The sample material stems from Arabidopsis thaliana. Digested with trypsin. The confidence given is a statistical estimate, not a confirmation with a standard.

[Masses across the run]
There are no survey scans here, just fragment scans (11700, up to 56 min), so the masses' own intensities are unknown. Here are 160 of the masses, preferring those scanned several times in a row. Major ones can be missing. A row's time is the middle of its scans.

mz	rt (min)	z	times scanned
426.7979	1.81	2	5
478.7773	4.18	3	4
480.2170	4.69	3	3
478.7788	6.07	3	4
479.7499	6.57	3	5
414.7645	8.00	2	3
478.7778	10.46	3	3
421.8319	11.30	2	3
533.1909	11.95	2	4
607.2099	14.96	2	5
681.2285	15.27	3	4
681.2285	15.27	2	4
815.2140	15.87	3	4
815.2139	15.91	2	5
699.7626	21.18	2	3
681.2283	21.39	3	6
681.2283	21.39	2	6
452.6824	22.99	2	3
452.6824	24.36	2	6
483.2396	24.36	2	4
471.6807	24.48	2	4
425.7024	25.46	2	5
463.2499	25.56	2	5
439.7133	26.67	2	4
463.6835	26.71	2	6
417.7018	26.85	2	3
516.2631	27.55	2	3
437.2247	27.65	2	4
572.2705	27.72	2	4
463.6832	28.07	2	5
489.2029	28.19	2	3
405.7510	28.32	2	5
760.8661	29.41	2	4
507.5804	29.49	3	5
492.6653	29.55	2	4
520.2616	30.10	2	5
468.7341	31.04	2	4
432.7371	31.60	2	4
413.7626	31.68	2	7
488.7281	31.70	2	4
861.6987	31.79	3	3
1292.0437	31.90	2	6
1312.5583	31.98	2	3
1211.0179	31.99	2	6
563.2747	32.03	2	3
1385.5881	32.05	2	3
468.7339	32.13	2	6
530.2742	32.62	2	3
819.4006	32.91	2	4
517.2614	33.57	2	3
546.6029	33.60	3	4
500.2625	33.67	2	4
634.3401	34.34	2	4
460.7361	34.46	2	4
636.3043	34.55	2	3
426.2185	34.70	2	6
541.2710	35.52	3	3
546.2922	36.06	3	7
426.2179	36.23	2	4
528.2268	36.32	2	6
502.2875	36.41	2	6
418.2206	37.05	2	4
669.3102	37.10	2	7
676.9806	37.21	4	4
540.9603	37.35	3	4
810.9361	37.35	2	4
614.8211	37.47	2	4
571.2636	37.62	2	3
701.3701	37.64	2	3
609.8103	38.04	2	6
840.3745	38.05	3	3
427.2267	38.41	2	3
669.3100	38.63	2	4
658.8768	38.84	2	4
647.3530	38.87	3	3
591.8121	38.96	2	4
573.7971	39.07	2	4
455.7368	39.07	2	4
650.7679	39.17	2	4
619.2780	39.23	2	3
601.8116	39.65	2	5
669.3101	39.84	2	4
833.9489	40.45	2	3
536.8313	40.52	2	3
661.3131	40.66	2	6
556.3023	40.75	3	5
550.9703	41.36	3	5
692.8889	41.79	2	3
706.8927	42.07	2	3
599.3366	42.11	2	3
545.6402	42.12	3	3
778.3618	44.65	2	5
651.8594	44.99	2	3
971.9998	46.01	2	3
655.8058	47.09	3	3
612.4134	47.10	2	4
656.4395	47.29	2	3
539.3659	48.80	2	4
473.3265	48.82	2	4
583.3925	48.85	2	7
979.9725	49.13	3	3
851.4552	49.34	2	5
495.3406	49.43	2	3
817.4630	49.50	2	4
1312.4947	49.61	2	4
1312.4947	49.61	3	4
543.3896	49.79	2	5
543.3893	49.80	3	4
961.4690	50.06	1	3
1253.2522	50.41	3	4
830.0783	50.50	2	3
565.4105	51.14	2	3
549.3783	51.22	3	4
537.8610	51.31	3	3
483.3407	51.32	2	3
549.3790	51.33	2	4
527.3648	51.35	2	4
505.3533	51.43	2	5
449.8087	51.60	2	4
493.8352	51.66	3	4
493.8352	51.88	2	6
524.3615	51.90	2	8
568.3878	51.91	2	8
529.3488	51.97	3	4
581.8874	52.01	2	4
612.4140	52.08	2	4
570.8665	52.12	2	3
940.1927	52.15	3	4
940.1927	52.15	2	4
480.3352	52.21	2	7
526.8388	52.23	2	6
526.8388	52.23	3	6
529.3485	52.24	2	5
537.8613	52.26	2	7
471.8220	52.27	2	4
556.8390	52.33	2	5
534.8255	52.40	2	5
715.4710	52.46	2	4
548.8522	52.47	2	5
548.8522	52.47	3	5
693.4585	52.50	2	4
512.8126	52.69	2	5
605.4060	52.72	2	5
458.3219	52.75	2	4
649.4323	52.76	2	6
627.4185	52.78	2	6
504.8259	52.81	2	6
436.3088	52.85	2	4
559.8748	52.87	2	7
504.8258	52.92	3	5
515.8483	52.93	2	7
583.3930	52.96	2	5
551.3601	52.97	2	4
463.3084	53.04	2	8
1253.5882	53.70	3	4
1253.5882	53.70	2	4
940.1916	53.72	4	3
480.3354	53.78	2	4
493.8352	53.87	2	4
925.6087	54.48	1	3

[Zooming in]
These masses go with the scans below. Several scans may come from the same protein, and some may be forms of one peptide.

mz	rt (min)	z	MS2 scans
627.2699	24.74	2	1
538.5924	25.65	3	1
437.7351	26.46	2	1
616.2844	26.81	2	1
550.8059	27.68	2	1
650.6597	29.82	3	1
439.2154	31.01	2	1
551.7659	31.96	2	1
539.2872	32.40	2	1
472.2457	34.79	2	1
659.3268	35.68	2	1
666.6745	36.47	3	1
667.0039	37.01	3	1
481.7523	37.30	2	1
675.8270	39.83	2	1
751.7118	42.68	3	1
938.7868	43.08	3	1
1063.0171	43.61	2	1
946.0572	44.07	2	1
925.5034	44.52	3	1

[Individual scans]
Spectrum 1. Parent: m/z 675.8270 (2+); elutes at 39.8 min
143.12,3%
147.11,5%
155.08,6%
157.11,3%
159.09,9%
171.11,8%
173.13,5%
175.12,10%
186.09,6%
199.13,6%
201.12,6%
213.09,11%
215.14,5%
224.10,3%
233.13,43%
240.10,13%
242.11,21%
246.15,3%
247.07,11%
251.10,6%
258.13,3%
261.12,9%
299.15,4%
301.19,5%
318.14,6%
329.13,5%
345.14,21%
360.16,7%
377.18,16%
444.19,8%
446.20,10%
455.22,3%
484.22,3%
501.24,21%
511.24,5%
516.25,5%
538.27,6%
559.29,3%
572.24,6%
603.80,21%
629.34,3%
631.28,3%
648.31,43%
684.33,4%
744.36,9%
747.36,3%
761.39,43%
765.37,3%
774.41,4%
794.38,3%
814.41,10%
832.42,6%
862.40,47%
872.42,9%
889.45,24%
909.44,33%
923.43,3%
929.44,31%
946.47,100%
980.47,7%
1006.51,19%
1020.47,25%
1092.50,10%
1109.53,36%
Matched peaks: {"y8": 946.47, "y6": 761.39, "y5": 648.31, "int PY-28": 233.13, "y9": 1109.53, "y8-17": 929.44, "y7": 889.45, "b3": 242.11, "y10^2": 603.80, "y3": 345.14, "y4": 501.24, "b9": 1006.51, "int PD": 213.09, "int PYGQ": 446.20, "y9-17": 1092.50, "y6-17": 744.36, "int PY": 261.12, "y7-17": 872.42, "b5-18": 444.19, "int GP": 155.08, "b6-18": 572.24, "int GPY": 318.14, "int GQ": 186.09, "int FRPD": 516.25, "y5-17": 631.28, "b3-18": 224.10, "int PYGQI": 559.29, "y4-17": 484.22}
Ranking:
1. SGPYGQIFRPDN (99%)
From: Tubulin beta-7 chain (TUBB7, P29515) (or a close relative)

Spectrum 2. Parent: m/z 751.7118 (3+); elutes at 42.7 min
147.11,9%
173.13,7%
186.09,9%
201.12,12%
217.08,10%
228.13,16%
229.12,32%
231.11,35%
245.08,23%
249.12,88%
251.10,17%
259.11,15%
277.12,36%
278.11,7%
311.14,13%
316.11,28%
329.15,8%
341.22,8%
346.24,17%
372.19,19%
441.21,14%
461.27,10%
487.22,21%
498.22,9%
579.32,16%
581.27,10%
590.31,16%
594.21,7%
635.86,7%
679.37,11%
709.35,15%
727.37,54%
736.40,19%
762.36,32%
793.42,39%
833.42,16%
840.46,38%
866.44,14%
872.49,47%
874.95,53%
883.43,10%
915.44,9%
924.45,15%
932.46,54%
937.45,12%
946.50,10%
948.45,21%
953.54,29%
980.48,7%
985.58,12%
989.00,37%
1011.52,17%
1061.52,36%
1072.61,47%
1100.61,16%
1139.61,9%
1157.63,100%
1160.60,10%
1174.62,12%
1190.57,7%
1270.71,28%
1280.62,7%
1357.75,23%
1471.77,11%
Matched peaks: {"y10": 1157.63, "a2": 249.12, "y6": 727.37, "y16^2": 932.46, "y15^2": 874.95, "y14^2": 793.42, "y7": 840.46, "y17^2": 989.00, "b2": 277.12, "y8": 953.54, "int EDA": 316.11, "y11": 1270.71, "int ED": 245.08, "y12": 1357.75, "b4-18": 487.22, "y13^2": 736.40, "b3-18": 372.19, "y3": 346.24, "y9": 1100.61, "y5": 590.31, "y10^2": 579.32, "b2-18": 259.11, "y6-18": 709.35, "y15-17^2": 866.44, "int SI": 201.12, "y12^2": 679.37, "y4": 461.27, "int ED-28": 217.08, "y1": 147.11, "y10-18": 1139.61, "y11^2": 635.86, "int SI-28": 173.13, "y17-17^2": 980.48, "int YN": 278.11}
Ranking:
1. EFLDYNNSIGFIIHEDAKK (99%)
From: Eukaryotic translation initiation factor 4E-1 (EIF4E1, O23252)

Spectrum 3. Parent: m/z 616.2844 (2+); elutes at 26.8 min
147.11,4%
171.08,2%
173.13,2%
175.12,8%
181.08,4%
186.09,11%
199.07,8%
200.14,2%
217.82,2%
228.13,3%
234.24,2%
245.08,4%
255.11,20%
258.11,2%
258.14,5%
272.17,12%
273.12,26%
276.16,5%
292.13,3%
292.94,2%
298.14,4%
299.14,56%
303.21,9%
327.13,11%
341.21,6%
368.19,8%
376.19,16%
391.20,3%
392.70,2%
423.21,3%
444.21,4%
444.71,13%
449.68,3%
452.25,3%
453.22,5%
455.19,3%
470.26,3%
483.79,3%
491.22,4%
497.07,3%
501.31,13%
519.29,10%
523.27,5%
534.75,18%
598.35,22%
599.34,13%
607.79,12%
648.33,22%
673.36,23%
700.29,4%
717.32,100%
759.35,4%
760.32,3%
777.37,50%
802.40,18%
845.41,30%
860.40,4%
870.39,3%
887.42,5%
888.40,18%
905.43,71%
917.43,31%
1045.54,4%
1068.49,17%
Matched peaks: {"y7": 905.43, "a2": 299.14, "y6": 777.37, "y5": 648.33, "y8^2": 534.75, "y7-17": 888.40, "y8": 1068.49, "y7-17^2": 444.71, "b2": 327.13, "y4": 519.29, "y2": 303.21, "y7^2": 453.22, "y7-18": 887.42, "y7-18^2": 444.21, "y1": 147.11, "y6-18": 759.35, "b3": 455.19, "int YQ": 292.13, "int QE": 258.11}
Ranking:
1. YYQEESERK (99%)
From: Kinesin-like protein KIN-5C (KIN5C, P82266)

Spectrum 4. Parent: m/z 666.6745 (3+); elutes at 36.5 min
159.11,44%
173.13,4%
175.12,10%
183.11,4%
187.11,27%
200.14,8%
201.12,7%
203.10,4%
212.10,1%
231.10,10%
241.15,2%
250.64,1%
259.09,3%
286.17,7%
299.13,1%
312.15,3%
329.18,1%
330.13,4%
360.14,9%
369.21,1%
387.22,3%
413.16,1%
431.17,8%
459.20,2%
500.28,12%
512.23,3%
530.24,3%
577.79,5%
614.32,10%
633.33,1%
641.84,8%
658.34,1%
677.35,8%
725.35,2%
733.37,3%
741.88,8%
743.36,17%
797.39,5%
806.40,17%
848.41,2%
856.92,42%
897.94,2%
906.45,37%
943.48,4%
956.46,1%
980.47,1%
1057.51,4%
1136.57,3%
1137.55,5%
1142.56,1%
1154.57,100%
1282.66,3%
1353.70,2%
Matched peaks: {"y10": 1154.57, "a2": 159.11, "y15^2": 856.92, "y16^2": 906.45, "b2": 187.11, "y14^2": 806.40, "y6": 743.36, "y4": 500.28, "y5": 614.32, "int TE": 231.10, "y1": 175.12, "int TEE": 360.14, "int TEEA": 431.17, "y12^2": 677.35, "y11^2": 641.84, "int AK": 200.14, "y13^2": 741.88, "int VT": 201.12, "b3": 286.17, "y10-17": 1137.55, "y14-18^2": 797.39, "y10^2": 577.79, "y8": 943.48, "int VT-28": 173.13, "y9": 1057.51, "int TE-28": 203.10, "int EEA": 330.13, "int VT-18": 183.11, "y13-17^2": 733.37, "y11": 1282.66, "int EE": 259.09, "y10-18": 1136.57, "b4": 387.22, "int VTEE": 459.20, "y16-17^2": 897.94, "y12": 1353.70, "y15-17^2": 848.41, "y6-18": 725.35, "int PN": 212.10, "b11": 1142.56, "b4-18": 369.21, "y4^2": 250.64, "int EAK": 329.18, "y11-17^2": 633.33, "int PNS": 299.13}
Ranking:
1. SVVTEEAKPNSIENPIDR (99%)
From: Eukaryotic translation initiation factor 4E-1 (EIF4E1, O23252)

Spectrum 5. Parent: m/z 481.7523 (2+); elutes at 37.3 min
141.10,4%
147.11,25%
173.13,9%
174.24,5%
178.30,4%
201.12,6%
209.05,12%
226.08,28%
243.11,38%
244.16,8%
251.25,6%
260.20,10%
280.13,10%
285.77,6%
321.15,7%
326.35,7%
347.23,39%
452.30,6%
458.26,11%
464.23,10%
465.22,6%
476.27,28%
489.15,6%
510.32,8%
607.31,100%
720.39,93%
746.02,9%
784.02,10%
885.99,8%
Matched peaks: {"y5": 607.31, "y6": 720.39, "y3": 347.23, "b2": 243.11, "b2-17": 226.08, "y4": 476.27, "y1": 147.11, "y4-18": 458.26, "y2": 260.20, "int SL-28": 173.13, "int SL": 201.12}
Ranking:
1. NQLMESLK (99%)
From: Coatomer subunit delta (At5g05010, Q93Y22)

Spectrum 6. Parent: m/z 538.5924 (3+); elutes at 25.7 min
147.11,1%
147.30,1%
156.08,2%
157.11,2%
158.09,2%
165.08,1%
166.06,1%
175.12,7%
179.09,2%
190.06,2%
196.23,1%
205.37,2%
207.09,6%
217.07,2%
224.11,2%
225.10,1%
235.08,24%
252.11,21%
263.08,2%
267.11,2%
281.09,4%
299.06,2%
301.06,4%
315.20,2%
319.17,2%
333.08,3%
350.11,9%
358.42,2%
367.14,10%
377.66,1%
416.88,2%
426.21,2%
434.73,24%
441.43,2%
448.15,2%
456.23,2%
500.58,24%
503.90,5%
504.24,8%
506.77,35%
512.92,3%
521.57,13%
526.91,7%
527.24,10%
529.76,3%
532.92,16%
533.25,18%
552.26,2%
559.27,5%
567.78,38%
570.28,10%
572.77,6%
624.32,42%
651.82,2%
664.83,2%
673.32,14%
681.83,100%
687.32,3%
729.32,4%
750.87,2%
Matched peaks: {"y12^2": 681.83, "y11^2": 624.32, "y10^2": 567.78, "b2-17": 235.08, "y13^3": 500.58, "y8^2": 434.73, "b2": 252.11, "precursor-17^3 isotope": 533.25, "precursor-17^3": 532.92, "y12-17^2": 673.32, "y6": 570.28, "b3": 367.14, "b3-17": 350.11, "y1": 175.12, "int HS-18": 207.09, "y10-17^2": 559.27, "y3": 319.17, "y6-18": 552.26, "y8-17^2": 426.21, "y4": 456.23, "int HE": 267.11, "y1-17": 158.09, "y1-18": 157.11, "a2": 224.11, "int HS": 225.10}
Ranking:
1. NHDLHEQR[+14.0157]GGHSGR (85%)
2. none of these (15%)
From: UTP:RNA uridylyltransferase 1 (URT1, O64642)

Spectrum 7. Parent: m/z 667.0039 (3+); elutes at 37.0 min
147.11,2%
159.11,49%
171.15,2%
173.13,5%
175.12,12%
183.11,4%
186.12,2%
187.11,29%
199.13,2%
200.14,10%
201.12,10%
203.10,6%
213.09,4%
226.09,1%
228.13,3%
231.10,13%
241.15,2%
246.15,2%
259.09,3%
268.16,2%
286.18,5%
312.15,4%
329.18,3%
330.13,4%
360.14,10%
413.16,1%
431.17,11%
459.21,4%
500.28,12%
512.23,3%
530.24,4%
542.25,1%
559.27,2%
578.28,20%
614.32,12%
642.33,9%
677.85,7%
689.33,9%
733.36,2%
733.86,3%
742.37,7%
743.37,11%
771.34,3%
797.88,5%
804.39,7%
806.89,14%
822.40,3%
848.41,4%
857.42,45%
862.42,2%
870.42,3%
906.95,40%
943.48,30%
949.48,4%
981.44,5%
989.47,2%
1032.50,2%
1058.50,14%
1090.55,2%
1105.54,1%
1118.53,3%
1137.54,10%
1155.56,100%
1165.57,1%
Compared with scan 4, the neutral mass is about 0.99 Da heavier. The peaks in common include that scan's b2, b3, y1, y4, y5, y6 and y8. Shifted by that mass, divided by the ion's charge: scan 4's y9 to 1058.50, y10 to 1155.56, y10^2 to 578.28, y11^2 to 642.33, y12^2 to 677.85.
Matched peaks: {"y10": 1155.56, "a2": 159.11, "y15^2": 857.42, "y16^2": 906.95, "y8": 943.48, "b2": 187.11, "y10^2": 578.28, "y9": 1058.50, "y14^2": 806.89, "int TE": 231.10, "y1": 175.12, "y4": 500.28, "y5": 614.32, "int TEEA": 431.17, "y6": 743.37, "int AK": 200.14, "int VT": 201.12, "int TEE": 360.14, "y11^2": 642.33, "y13^2": 742.37, "y12^2": 677.85, "int TE-28": 203.10, "y14-18^2": 797.88, "int VT-28": 173.13, "b3": 286.18, "int VT-18": 183.11, "y15-18^2": 848.41, "int EEA": 330.13, "int PN[+0.9840]": 213.09, "int VTEE": 459.21, "int EAK": 329.18, "int EE": 259.09, "y13-17^2": 733.86, "y13-18^2": 733.36, "b3-18": 268.16, "int PN[+0.9840]SIE": 542.25}
Ranking:
1. SVVTEEAKPN[+0.9840]SIENPIDR (99%)
From: Eukaryotic translation initiation factor 4E-1 (EIF4E1, O23252)

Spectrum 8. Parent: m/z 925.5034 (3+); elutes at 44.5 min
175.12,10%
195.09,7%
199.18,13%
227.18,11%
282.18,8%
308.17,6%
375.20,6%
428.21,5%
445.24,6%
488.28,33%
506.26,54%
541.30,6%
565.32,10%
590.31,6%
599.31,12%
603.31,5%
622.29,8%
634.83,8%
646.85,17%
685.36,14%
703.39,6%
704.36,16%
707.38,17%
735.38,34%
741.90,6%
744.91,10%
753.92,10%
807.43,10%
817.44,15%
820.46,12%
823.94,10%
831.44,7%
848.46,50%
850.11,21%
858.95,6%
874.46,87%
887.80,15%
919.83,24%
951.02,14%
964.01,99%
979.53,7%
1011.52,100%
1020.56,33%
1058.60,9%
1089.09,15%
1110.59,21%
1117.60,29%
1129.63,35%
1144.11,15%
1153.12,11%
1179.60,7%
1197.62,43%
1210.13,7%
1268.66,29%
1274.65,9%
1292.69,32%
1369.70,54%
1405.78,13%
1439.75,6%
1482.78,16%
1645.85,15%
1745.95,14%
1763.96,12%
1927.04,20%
Matched peaks: {"y9": 1011.52, "y18^2": 964.01, "y8": 874.46, "y9^2": 506.26, "y13": 1369.70, "b8": 848.46, "y11": 1197.62, "b11": 1129.63, "b7": 735.38, "y4": 488.28, "y19^2": 1020.56, "b12": 1292.69, "y21^2": 1117.60, "y12": 1268.66, "precursor-17^3": 919.83, "y10": 1110.59, "y24^3": 850.11, "y18": 1927.04, "b12^2": 646.85, "a7": 707.38, "y6": 704.36, "y14": 1482.78, "y7": 817.44, "y25^3": 887.80, "y20^2": 1089.09, "b22^2": 1144.11, "y15": 1645.85, "y13^2": 685.36, "b18^2": 951.02, "b17-18": 1745.95, "a2": 199.18, "b13": 1405.78, "y11^2": 599.31, "b17": 1763.96, "a8": 820.46, "b2": 227.18, "y22^2": 1153.12, "b11^2": 565.32, "y1": 175.12, "b14-18^2": 744.91, "b16-18^2": 823.94, "b14^2": 753.92, "b10": 1058.60, "y24^2": 1274.65, "int PLA": 282.18, "y12^2": 634.83, "b19^2": 979.53, "y11-18": 1179.60, "int GH": 195.09, "b8-17": 831.44, "y23^2": 1210.13, "int PLAY": 445.24, "y14^2": 741.90, "y3": 375.20, "y16^2": 858.95, "int GHL": 308.17, "b5": 541.30, "y11-18^2": 590.31, "b13^2": 703.39, "y5": 603.31, "int LENA": 428.21}
Ranking:
1. ILENAGHLPLAYITASVHGLTDIAER (99%)
From: Coatomer subunit alpha-2 (At2g21390, Q9SJT9)

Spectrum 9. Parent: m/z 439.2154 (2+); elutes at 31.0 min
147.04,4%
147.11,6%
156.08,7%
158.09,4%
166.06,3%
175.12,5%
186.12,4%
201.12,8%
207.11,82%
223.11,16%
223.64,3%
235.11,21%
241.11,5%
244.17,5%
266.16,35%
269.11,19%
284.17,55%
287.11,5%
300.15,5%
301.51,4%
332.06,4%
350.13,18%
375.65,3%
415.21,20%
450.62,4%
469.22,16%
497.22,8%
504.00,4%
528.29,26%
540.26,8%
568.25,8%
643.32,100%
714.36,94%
Matched peaks: {"y5": 643.32, "y6": 714.36, "a2": 207.11, "y2": 284.17, "y2-18": 266.16, "y4": 528.29, "b2": 235.11, "y3": 415.21, "int MH": 269.11, "b3": 350.13, "int DIMH": 497.22, "y1": 147.11, "int MH-28": 241.11, "int ADI": 300.15}
Ranking:
1. YADIMHK (99%)
From: U4/U6 small nuclear ribonucleoprotein Prp31 homolog (PRP31, Q8RXN6)

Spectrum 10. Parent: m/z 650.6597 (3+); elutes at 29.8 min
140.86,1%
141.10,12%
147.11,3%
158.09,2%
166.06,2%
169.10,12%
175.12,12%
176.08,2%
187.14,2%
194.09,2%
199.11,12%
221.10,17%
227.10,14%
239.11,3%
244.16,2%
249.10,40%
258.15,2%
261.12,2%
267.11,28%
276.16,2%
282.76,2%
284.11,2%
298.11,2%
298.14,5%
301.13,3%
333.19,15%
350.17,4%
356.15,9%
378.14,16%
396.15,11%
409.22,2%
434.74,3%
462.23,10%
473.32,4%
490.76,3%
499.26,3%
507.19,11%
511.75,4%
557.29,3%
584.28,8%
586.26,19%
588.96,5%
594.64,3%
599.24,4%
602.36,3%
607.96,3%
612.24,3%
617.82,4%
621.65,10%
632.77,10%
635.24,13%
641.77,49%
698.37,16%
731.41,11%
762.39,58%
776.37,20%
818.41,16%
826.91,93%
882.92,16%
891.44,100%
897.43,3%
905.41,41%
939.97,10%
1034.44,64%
Matched peaks: {"y15^2": 891.44, "y14^2": 826.91, "y13^2": 762.39, "int EH-18": 249.10, "int EH": 267.11, "y11^2": 698.37, "y14-17^2": 818.41, "y15-17^2": 882.92, "int PE": 227.10, "b2": 169.10, "int PE-28": 199.11, "a2": 141.10, "int EEH": 396.15, "y6": 731.41, "y16^2": 939.97, "b3": 298.14, "y4": 473.32, "y7^2": 434.74, "y5": 602.36, "y1": 147.11, "int EH-28": 239.11, "y8^2": 499.26}
Ranking:
1. APEEGALREEHEEAVRK (99%)
From: Guanylate-binding family protein (GBPL3, F4KG14)

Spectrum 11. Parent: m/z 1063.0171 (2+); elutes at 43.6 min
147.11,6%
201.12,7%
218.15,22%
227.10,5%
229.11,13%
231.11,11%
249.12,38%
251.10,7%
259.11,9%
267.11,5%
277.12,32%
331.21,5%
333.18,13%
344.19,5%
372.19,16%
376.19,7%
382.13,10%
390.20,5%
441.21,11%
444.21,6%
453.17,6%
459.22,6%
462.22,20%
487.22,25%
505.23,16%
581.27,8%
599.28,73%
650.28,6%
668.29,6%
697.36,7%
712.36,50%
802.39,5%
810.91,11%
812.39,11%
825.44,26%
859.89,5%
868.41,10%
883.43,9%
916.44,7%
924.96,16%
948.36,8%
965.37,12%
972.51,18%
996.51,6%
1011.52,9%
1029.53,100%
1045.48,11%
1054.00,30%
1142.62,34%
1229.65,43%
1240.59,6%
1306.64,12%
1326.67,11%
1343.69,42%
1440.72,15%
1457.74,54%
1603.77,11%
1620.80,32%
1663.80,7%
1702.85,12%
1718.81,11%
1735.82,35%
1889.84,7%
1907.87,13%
Against scan 2, this peptide measures about 128.09 Da lighter. Shared peaks include scan 2's b2 and y1. Moved by the same mass: scan 2's y3 to 218.15 (y2 here), y4 to 333.18 (y3 here), y5 to 462.22 (y4 here), y6 to 599.28 (y5 here), y7 to 712.36 (y6 here).
Matched peaks: {"y9": 1029.53, "y5": 599.28, "y13": 1457.74, "y6": 712.36, "y11": 1229.65, "y12": 1343.69, "a2": 249.12, "y15": 1735.82, "y10": 1142.62, "y14": 1620.80, "b2": 277.12, "precursor-18^2": 1054.00, "y7": 825.44, "b4-18": 487.22, "y2": 218.15, "y4": 462.22, "y8": 972.51, "y16^2": 924.96, "b4": 505.23, "b3-18": 372.19, "y13-17": 1440.72, "b16": 1907.87, "y3": 333.18, "y14^2": 810.91, "y15-17": 1718.81, "y12-17": 1326.67, "y14-17": 1603.77, "y15^2": 868.41, "int HED": 382.13, "y9-18": 1011.52, "b2-18": 259.11, "y5-18": 581.27, "y16-17^2": 916.44, "y2-17": 201.12, "int FLD": 376.19, "b14": 1663.80, "y1": 147.11, "y4-18": 444.21, "b5": 668.29, "int HEDA": 453.17, "b5-18": 650.28, "b3": 390.20, "int HE": 267.11, "y14-17^2": 802.39}
Ranking:
1. EFLDYNNSIGFIIHEDAK (99%)
From: Eukaryotic translation initiation factor 4E-1 (EIF4E1, O23252)

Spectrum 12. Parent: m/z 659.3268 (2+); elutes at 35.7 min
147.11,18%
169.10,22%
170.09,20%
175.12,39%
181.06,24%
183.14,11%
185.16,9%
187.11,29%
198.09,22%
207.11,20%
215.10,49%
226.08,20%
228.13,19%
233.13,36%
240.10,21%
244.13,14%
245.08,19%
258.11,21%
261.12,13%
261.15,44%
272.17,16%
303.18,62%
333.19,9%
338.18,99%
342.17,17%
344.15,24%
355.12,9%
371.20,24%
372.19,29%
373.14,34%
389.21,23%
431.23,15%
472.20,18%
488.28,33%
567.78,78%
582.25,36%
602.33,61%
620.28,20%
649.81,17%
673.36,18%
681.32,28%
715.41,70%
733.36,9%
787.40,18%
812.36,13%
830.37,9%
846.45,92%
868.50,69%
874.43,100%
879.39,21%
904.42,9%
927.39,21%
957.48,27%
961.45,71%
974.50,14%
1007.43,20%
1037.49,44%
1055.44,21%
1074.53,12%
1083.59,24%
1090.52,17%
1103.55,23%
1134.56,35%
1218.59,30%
Matched peaks: {"y7": 846.45, "y6": 715.41, "y5": 602.33, "b2": 215.10, "y2": 261.15, "int DEQ": 373.14, "y4": 488.28, "y10": 1218.59, "a2": 187.11, "y3-17": 372.19, "y8-17": 957.48, "b3": 344.15, "y3-18": 371.20, "y9": 1103.55, "y3": 389.21, "y1": 147.11, "b4": 472.20, "int NVQ": 342.17, "y8": 974.50, "y2-17": 244.13, "b7-18": 812.36, "int DEQ-18": 355.12, "b7": 830.37}
Ranking:
1. VDEQMINVQNK (50%)
2. VDEQMLNVQNK (50%)
These differ only by I and L, which have the same mass.
From: Tubulin beta-7 chain (TUBB7, P29515) (or a close relative)

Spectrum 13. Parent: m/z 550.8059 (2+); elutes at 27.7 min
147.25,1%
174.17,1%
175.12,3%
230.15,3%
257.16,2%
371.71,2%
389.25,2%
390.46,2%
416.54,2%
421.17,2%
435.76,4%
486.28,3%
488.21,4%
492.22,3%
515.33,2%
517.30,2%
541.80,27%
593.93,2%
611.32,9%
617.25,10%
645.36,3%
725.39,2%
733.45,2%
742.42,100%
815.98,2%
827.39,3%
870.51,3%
Matched peaks: {"y6": 742.42, "precursor-18^2": 541.80, "y7^2": 435.76, "int TK": 230.15, "y1": 175.12, "y8^2": 486.28, "y7": 870.51, "y5": 645.36, "y3": 389.25, "y6-17": 725.39, "y4": 517.30, "y6^2": 371.71}
Ranking:
1. ETKPQQLTR (99%)
From: Kinesin-like protein KIN-5C (KIN5C, P82266)

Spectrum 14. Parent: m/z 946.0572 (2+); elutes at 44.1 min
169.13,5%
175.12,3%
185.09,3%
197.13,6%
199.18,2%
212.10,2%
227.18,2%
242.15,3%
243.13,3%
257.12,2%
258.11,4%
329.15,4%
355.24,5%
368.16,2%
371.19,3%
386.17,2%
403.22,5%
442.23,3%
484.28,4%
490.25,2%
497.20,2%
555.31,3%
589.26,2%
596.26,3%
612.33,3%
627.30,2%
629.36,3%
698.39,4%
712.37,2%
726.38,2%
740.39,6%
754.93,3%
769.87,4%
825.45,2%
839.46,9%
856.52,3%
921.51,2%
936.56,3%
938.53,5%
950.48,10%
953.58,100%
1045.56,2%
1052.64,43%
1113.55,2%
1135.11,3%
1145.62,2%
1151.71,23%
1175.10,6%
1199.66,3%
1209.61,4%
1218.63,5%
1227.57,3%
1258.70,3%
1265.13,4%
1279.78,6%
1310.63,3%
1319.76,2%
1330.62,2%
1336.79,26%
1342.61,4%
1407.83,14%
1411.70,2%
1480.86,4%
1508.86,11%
Matched peaks: {"y9": 953.58, "y10": 1052.64, "y13": 1336.79, "y11": 1151.71, "y14": 1407.83, "b8": 839.46, "y12": 1279.78, "int VP": 197.13, "b7": 740.39, "int VP-28": 169.13, "b9": 938.53, "b3": 355.24, "int QE": 258.11, "int QEA": 329.15, "b4": 484.28, "y8": 856.52, "b5": 555.31, "int LQ": 242.15, "int LQEA": 442.23, "int LQE": 371.19, "b6": 612.33, "y1": 175.12, "b2": 227.18, "a2": 199.18, "y13-17": 1319.76, "int AGQ": 257.12, "b9-17": 921.51, "int QEAG": 386.17}
Ranking:
1. ILQEAGQVVPPTLSALVR (99%)
From: DEAD-box ATP-dependent RNA helicase 30 (RH30, Q8W4R3)

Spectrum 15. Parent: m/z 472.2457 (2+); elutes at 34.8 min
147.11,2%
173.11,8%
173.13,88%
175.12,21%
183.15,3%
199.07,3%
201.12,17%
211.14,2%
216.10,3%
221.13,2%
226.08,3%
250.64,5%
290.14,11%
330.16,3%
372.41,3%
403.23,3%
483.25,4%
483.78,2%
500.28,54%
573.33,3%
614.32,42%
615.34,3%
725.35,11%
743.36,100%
Relative to scan 4, this peptide measures about 1054.52 Da lighter. Recurring here: that scan's y1, y4, y4^2, y5 and y6.
Matched peaks: {"y6": 743.36, "a2": 173.13, "y4": 500.28, "y5": 614.32, "y1": 175.12, "b2": 201.12, "y6-18": 725.35, "y2": 290.14, "y4^2": 250.64, "y4-17": 483.25, "y3": 403.23, "b3": 330.16, "int PI-28": 183.15, "int PI": 211.14}
Ranking:
1. SIENPIDR (99%)
From: Eukaryotic translation initiation factor 4E-1 (EIF4E1, O23252)

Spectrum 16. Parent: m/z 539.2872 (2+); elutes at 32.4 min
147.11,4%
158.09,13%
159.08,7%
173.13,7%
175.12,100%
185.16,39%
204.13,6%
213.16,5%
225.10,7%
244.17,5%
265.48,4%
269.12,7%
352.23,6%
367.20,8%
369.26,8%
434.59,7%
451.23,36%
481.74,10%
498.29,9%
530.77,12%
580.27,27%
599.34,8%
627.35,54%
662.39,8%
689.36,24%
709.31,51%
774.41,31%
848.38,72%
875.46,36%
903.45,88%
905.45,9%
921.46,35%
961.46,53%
Matched peaks: {"y1": 175.12, "b7": 903.45, "y6-17": 848.38, "b5": 627.35, "y7-17": 961.46, "y5": 709.31, "a2": 185.16, "a7": 875.46, "y3": 451.23, "b6": 774.41, "y4": 580.27, "y1-17": 158.09, "precursor-17^2": 530.77, "b3": 369.26, "b3-17": 352.23, "b2": 213.16}
Ranking:
1. VLREEFER (99%)
From: UTP:RNA uridylyltransferase 1 (URT1, O64642)

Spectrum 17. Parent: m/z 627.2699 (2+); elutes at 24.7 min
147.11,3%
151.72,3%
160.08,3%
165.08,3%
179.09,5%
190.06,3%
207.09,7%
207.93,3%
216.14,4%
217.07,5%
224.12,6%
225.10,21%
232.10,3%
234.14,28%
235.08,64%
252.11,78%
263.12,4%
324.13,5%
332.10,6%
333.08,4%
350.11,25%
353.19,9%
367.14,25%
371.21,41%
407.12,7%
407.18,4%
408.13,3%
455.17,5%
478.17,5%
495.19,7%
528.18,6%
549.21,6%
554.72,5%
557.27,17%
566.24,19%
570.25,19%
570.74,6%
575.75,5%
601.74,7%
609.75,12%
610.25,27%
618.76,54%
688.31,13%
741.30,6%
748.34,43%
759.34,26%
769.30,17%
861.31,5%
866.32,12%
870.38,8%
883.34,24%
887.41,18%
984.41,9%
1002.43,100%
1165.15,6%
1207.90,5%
Matched peaks: {"y9": 1002.43, "b2": 252.11, "b2-17": 235.08, "precursor-17^2": 618.76, "y3": 371.21, "y2": 234.14, "y7": 759.34, "b3-17": 350.11, "b3": 367.14, "b8": 883.34, "int HS": 225.10, "b5": 566.24, "y10^2": 570.25, "y8": 887.41, "y5": 557.27, "y6": 688.31, "b8-17": 866.32, "y3-18": 353.19, "y9-18": 984.41, "y8-17": 870.38, "int HS-18": 207.09, "b4": 495.19, "a2": 224.12, "b5-17": 549.21, "b4-17": 478.17, "int GEH": 324.13, "int MGEH": 455.17, "y2-18": 216.14, "y1": 147.11}
Ranking:
1. NHDQAMGEHSK (99%)
From: UTP:RNA uridylyltransferase 1 (URT1, O64642)

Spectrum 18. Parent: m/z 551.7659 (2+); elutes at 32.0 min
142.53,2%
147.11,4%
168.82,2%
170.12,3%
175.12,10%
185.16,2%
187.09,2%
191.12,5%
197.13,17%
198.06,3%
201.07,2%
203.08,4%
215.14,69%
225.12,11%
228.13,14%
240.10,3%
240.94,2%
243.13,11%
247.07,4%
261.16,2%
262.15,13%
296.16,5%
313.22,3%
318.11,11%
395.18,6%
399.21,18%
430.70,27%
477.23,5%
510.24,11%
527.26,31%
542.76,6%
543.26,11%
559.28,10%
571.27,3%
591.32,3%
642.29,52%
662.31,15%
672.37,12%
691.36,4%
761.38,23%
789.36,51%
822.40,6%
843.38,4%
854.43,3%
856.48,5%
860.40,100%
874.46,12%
Matched peaks: {"y7": 860.40, "a2": 215.14, "y5": 642.29, "y6": 789.36, "y4": 527.26, "y7^2": 430.70, "y3": 399.21, "y2": 262.15, "b2": 243.13, "y4-17": 510.24, "b2-18": 225.12, "y1": 175.12, "y6^2": 395.18, "precursor-18^2": 542.76, "b3-18": 296.16}
Ranking:
1. EIAFDQHSR (99%)
From: Chaperonin 60 subunit alpha 1, chloroplastic (CPN60A1, P21238)
Probably mixed in: AGVIVNASENK (2+, m/z 551.30): y1 147.11, b3 228.13, y2 261.16, y4 477.23, y6 662.31, y8 874.46

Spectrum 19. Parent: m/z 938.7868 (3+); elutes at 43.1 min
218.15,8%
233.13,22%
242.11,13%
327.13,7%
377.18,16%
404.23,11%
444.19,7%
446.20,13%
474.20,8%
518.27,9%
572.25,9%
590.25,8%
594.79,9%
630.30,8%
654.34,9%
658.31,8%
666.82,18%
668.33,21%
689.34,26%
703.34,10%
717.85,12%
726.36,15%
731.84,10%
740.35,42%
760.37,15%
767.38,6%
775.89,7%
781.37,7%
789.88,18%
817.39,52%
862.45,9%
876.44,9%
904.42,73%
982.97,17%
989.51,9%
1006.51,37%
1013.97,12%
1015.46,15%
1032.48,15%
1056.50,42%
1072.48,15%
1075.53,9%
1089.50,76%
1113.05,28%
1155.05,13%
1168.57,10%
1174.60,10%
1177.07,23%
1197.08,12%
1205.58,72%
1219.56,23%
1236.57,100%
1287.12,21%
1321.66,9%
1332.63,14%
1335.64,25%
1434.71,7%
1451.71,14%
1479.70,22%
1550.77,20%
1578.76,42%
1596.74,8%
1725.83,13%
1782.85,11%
Matched peaks: {"y12": 1236.57, "y11": 1089.50, "y9": 904.42, "y22^2": 1205.58, "y8": 817.39, "b13^2": 740.35, "b14": 1578.76, "y19^2": 1056.50, "b9": 1006.51, "y20^2": 1113.05, "y6": 689.34, "y13": 1335.64, "y21^2": 1177.07, "y12-17": 1219.56, "b13": 1479.70, "y23^2": 1287.12, "y13^2": 668.33, "a14": 1550.77, "b14^2": 789.88, "b12^2": 666.82, "y18^2": 982.97, "y10-17": 1015.46, "y7": 760.37, "y10": 1032.48, "y11-17": 1072.48, "a13": 1451.71, "b12": 1332.63, "b3": 242.11, "int PYGQ": 446.20, "b15": 1725.83, "b16": 1782.85, "y3": 404.23, "b7": 703.34, "b13-17^2": 731.84, "y21-17^2": 1168.57, "b6-18": 572.25, "y4": 518.27, "b6": 590.25, "b12-17^2": 658.31, "y2": 218.15, "y15": 1596.74, "int PDNF": 474.20, "int PDN": 327.13, "b5-18": 444.19, "b14-17^2": 781.37}
Ranking:
1. SGPYGQIFRPDNFVFGQSGAGNNWAK (99%)
From: Tubulin beta-7 chain (TUBB7, P29515) (or a close relative)

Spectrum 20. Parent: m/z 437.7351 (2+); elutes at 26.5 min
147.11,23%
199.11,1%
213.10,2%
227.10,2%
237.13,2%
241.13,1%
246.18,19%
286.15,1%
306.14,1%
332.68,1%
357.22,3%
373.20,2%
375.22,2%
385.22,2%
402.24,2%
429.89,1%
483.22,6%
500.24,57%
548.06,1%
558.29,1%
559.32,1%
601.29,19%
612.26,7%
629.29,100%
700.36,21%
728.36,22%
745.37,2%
Matched peaks: {"b5": 629.29, "b4": 500.24, "y1": 147.11, "b6": 728.36, "a6": 700.36, "y2": 246.18, "a5": 601.29, "b5-17": 612.26, "b4-17": 483.22, "y3-18": 357.22, "b3": 385.22, "y3": 375.22, "b2": 286.15, "b5-18^2": 306.14}
Ranking:
1. REVDEVK (99%)
From: Coatomer subunit alpha-2 (At2g21390, Q9SJT9) (or a close relative)

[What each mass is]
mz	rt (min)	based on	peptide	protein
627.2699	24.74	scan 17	NHDQAMGEHSK	URT1
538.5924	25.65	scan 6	NHDLHEQR[+14.0157]GGHSGR	URT1
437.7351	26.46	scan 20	REVDEVK	At2g21390 (or a close relative)
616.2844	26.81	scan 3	YYQEESERK	KIN5C
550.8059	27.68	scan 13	ETKPQQLTR	KIN5C
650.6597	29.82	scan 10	APEEGALREEHEEAVRK	GBPL3
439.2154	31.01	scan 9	YADIMHK	PRP31
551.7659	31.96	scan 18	EIAFDQHSR	CPN60A1
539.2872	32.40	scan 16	VLREEFER	URT1
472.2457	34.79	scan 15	SIENPIDR	EIF4E1
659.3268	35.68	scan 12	VDEQMINVQNK (I or L uncertain)	TUBB7 (or a close relative)
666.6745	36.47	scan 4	SVVTEEAKPNSIENPIDR	EIF4E1
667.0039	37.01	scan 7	SVVTEEAKPN[+0.9840]SIENPIDR	EIF4E1
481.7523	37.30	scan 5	NQLMESLK	At5g05010
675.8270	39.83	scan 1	SGPYGQIFRPDN	TUBB7 (or a close relative)
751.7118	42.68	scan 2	EFLDYNNSIGFIIHEDAKK	EIF4E1
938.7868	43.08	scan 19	SGPYGQIFRPDNFVFGQSGAGNNWAK	TUBB7 (or a close relative)
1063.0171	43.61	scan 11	EFLDYNNSIGFIIHEDAK	EIF4E1
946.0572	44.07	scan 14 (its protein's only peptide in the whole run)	ILQEAGQVVPPTLSALVR	RH30 (rests on one peptide)
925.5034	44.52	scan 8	ILENAGHLPLAYITASVHGLTDIAER	At2g21390

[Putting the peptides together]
- Scans 1, 12 and 19: 3 peptides of Tubulin beta-7 chain (TUBB7, P29515). These scans cover residues 78-103 and 326-336 of its 449 residues. Each could also come from a close relative.
- Scans 2, 4, 7, 11 and 15: 4 peptides of Eukaryotic translation initiation factor 4E-1 (EIF4E1, O23252). These scans cover residues 9-26 and 206-224 of its 235 residues.
- Scans 3 and 13: 2 peptides of Kinesin-like protein KIN-5C (KIN5C, P82266). These scans cover residues 405-413 and 994-1002 of its 1009 residues.
- Scans 6, 16 and 17: 3 peptides of UTP:RNA uridylyltransferase 1 (URT1, O64642). These scans cover residues 208-221, 268-278 and 727-734 of its 764 residues.
- Scans 8 and 20: 2 peptides of Coatomer subunit alpha-2 (At2g21390, Q9SJT9). These scans cover residues 750-775 and 1042-1048 of its 1218 residues. 1 of the peptides could also come from a close relative.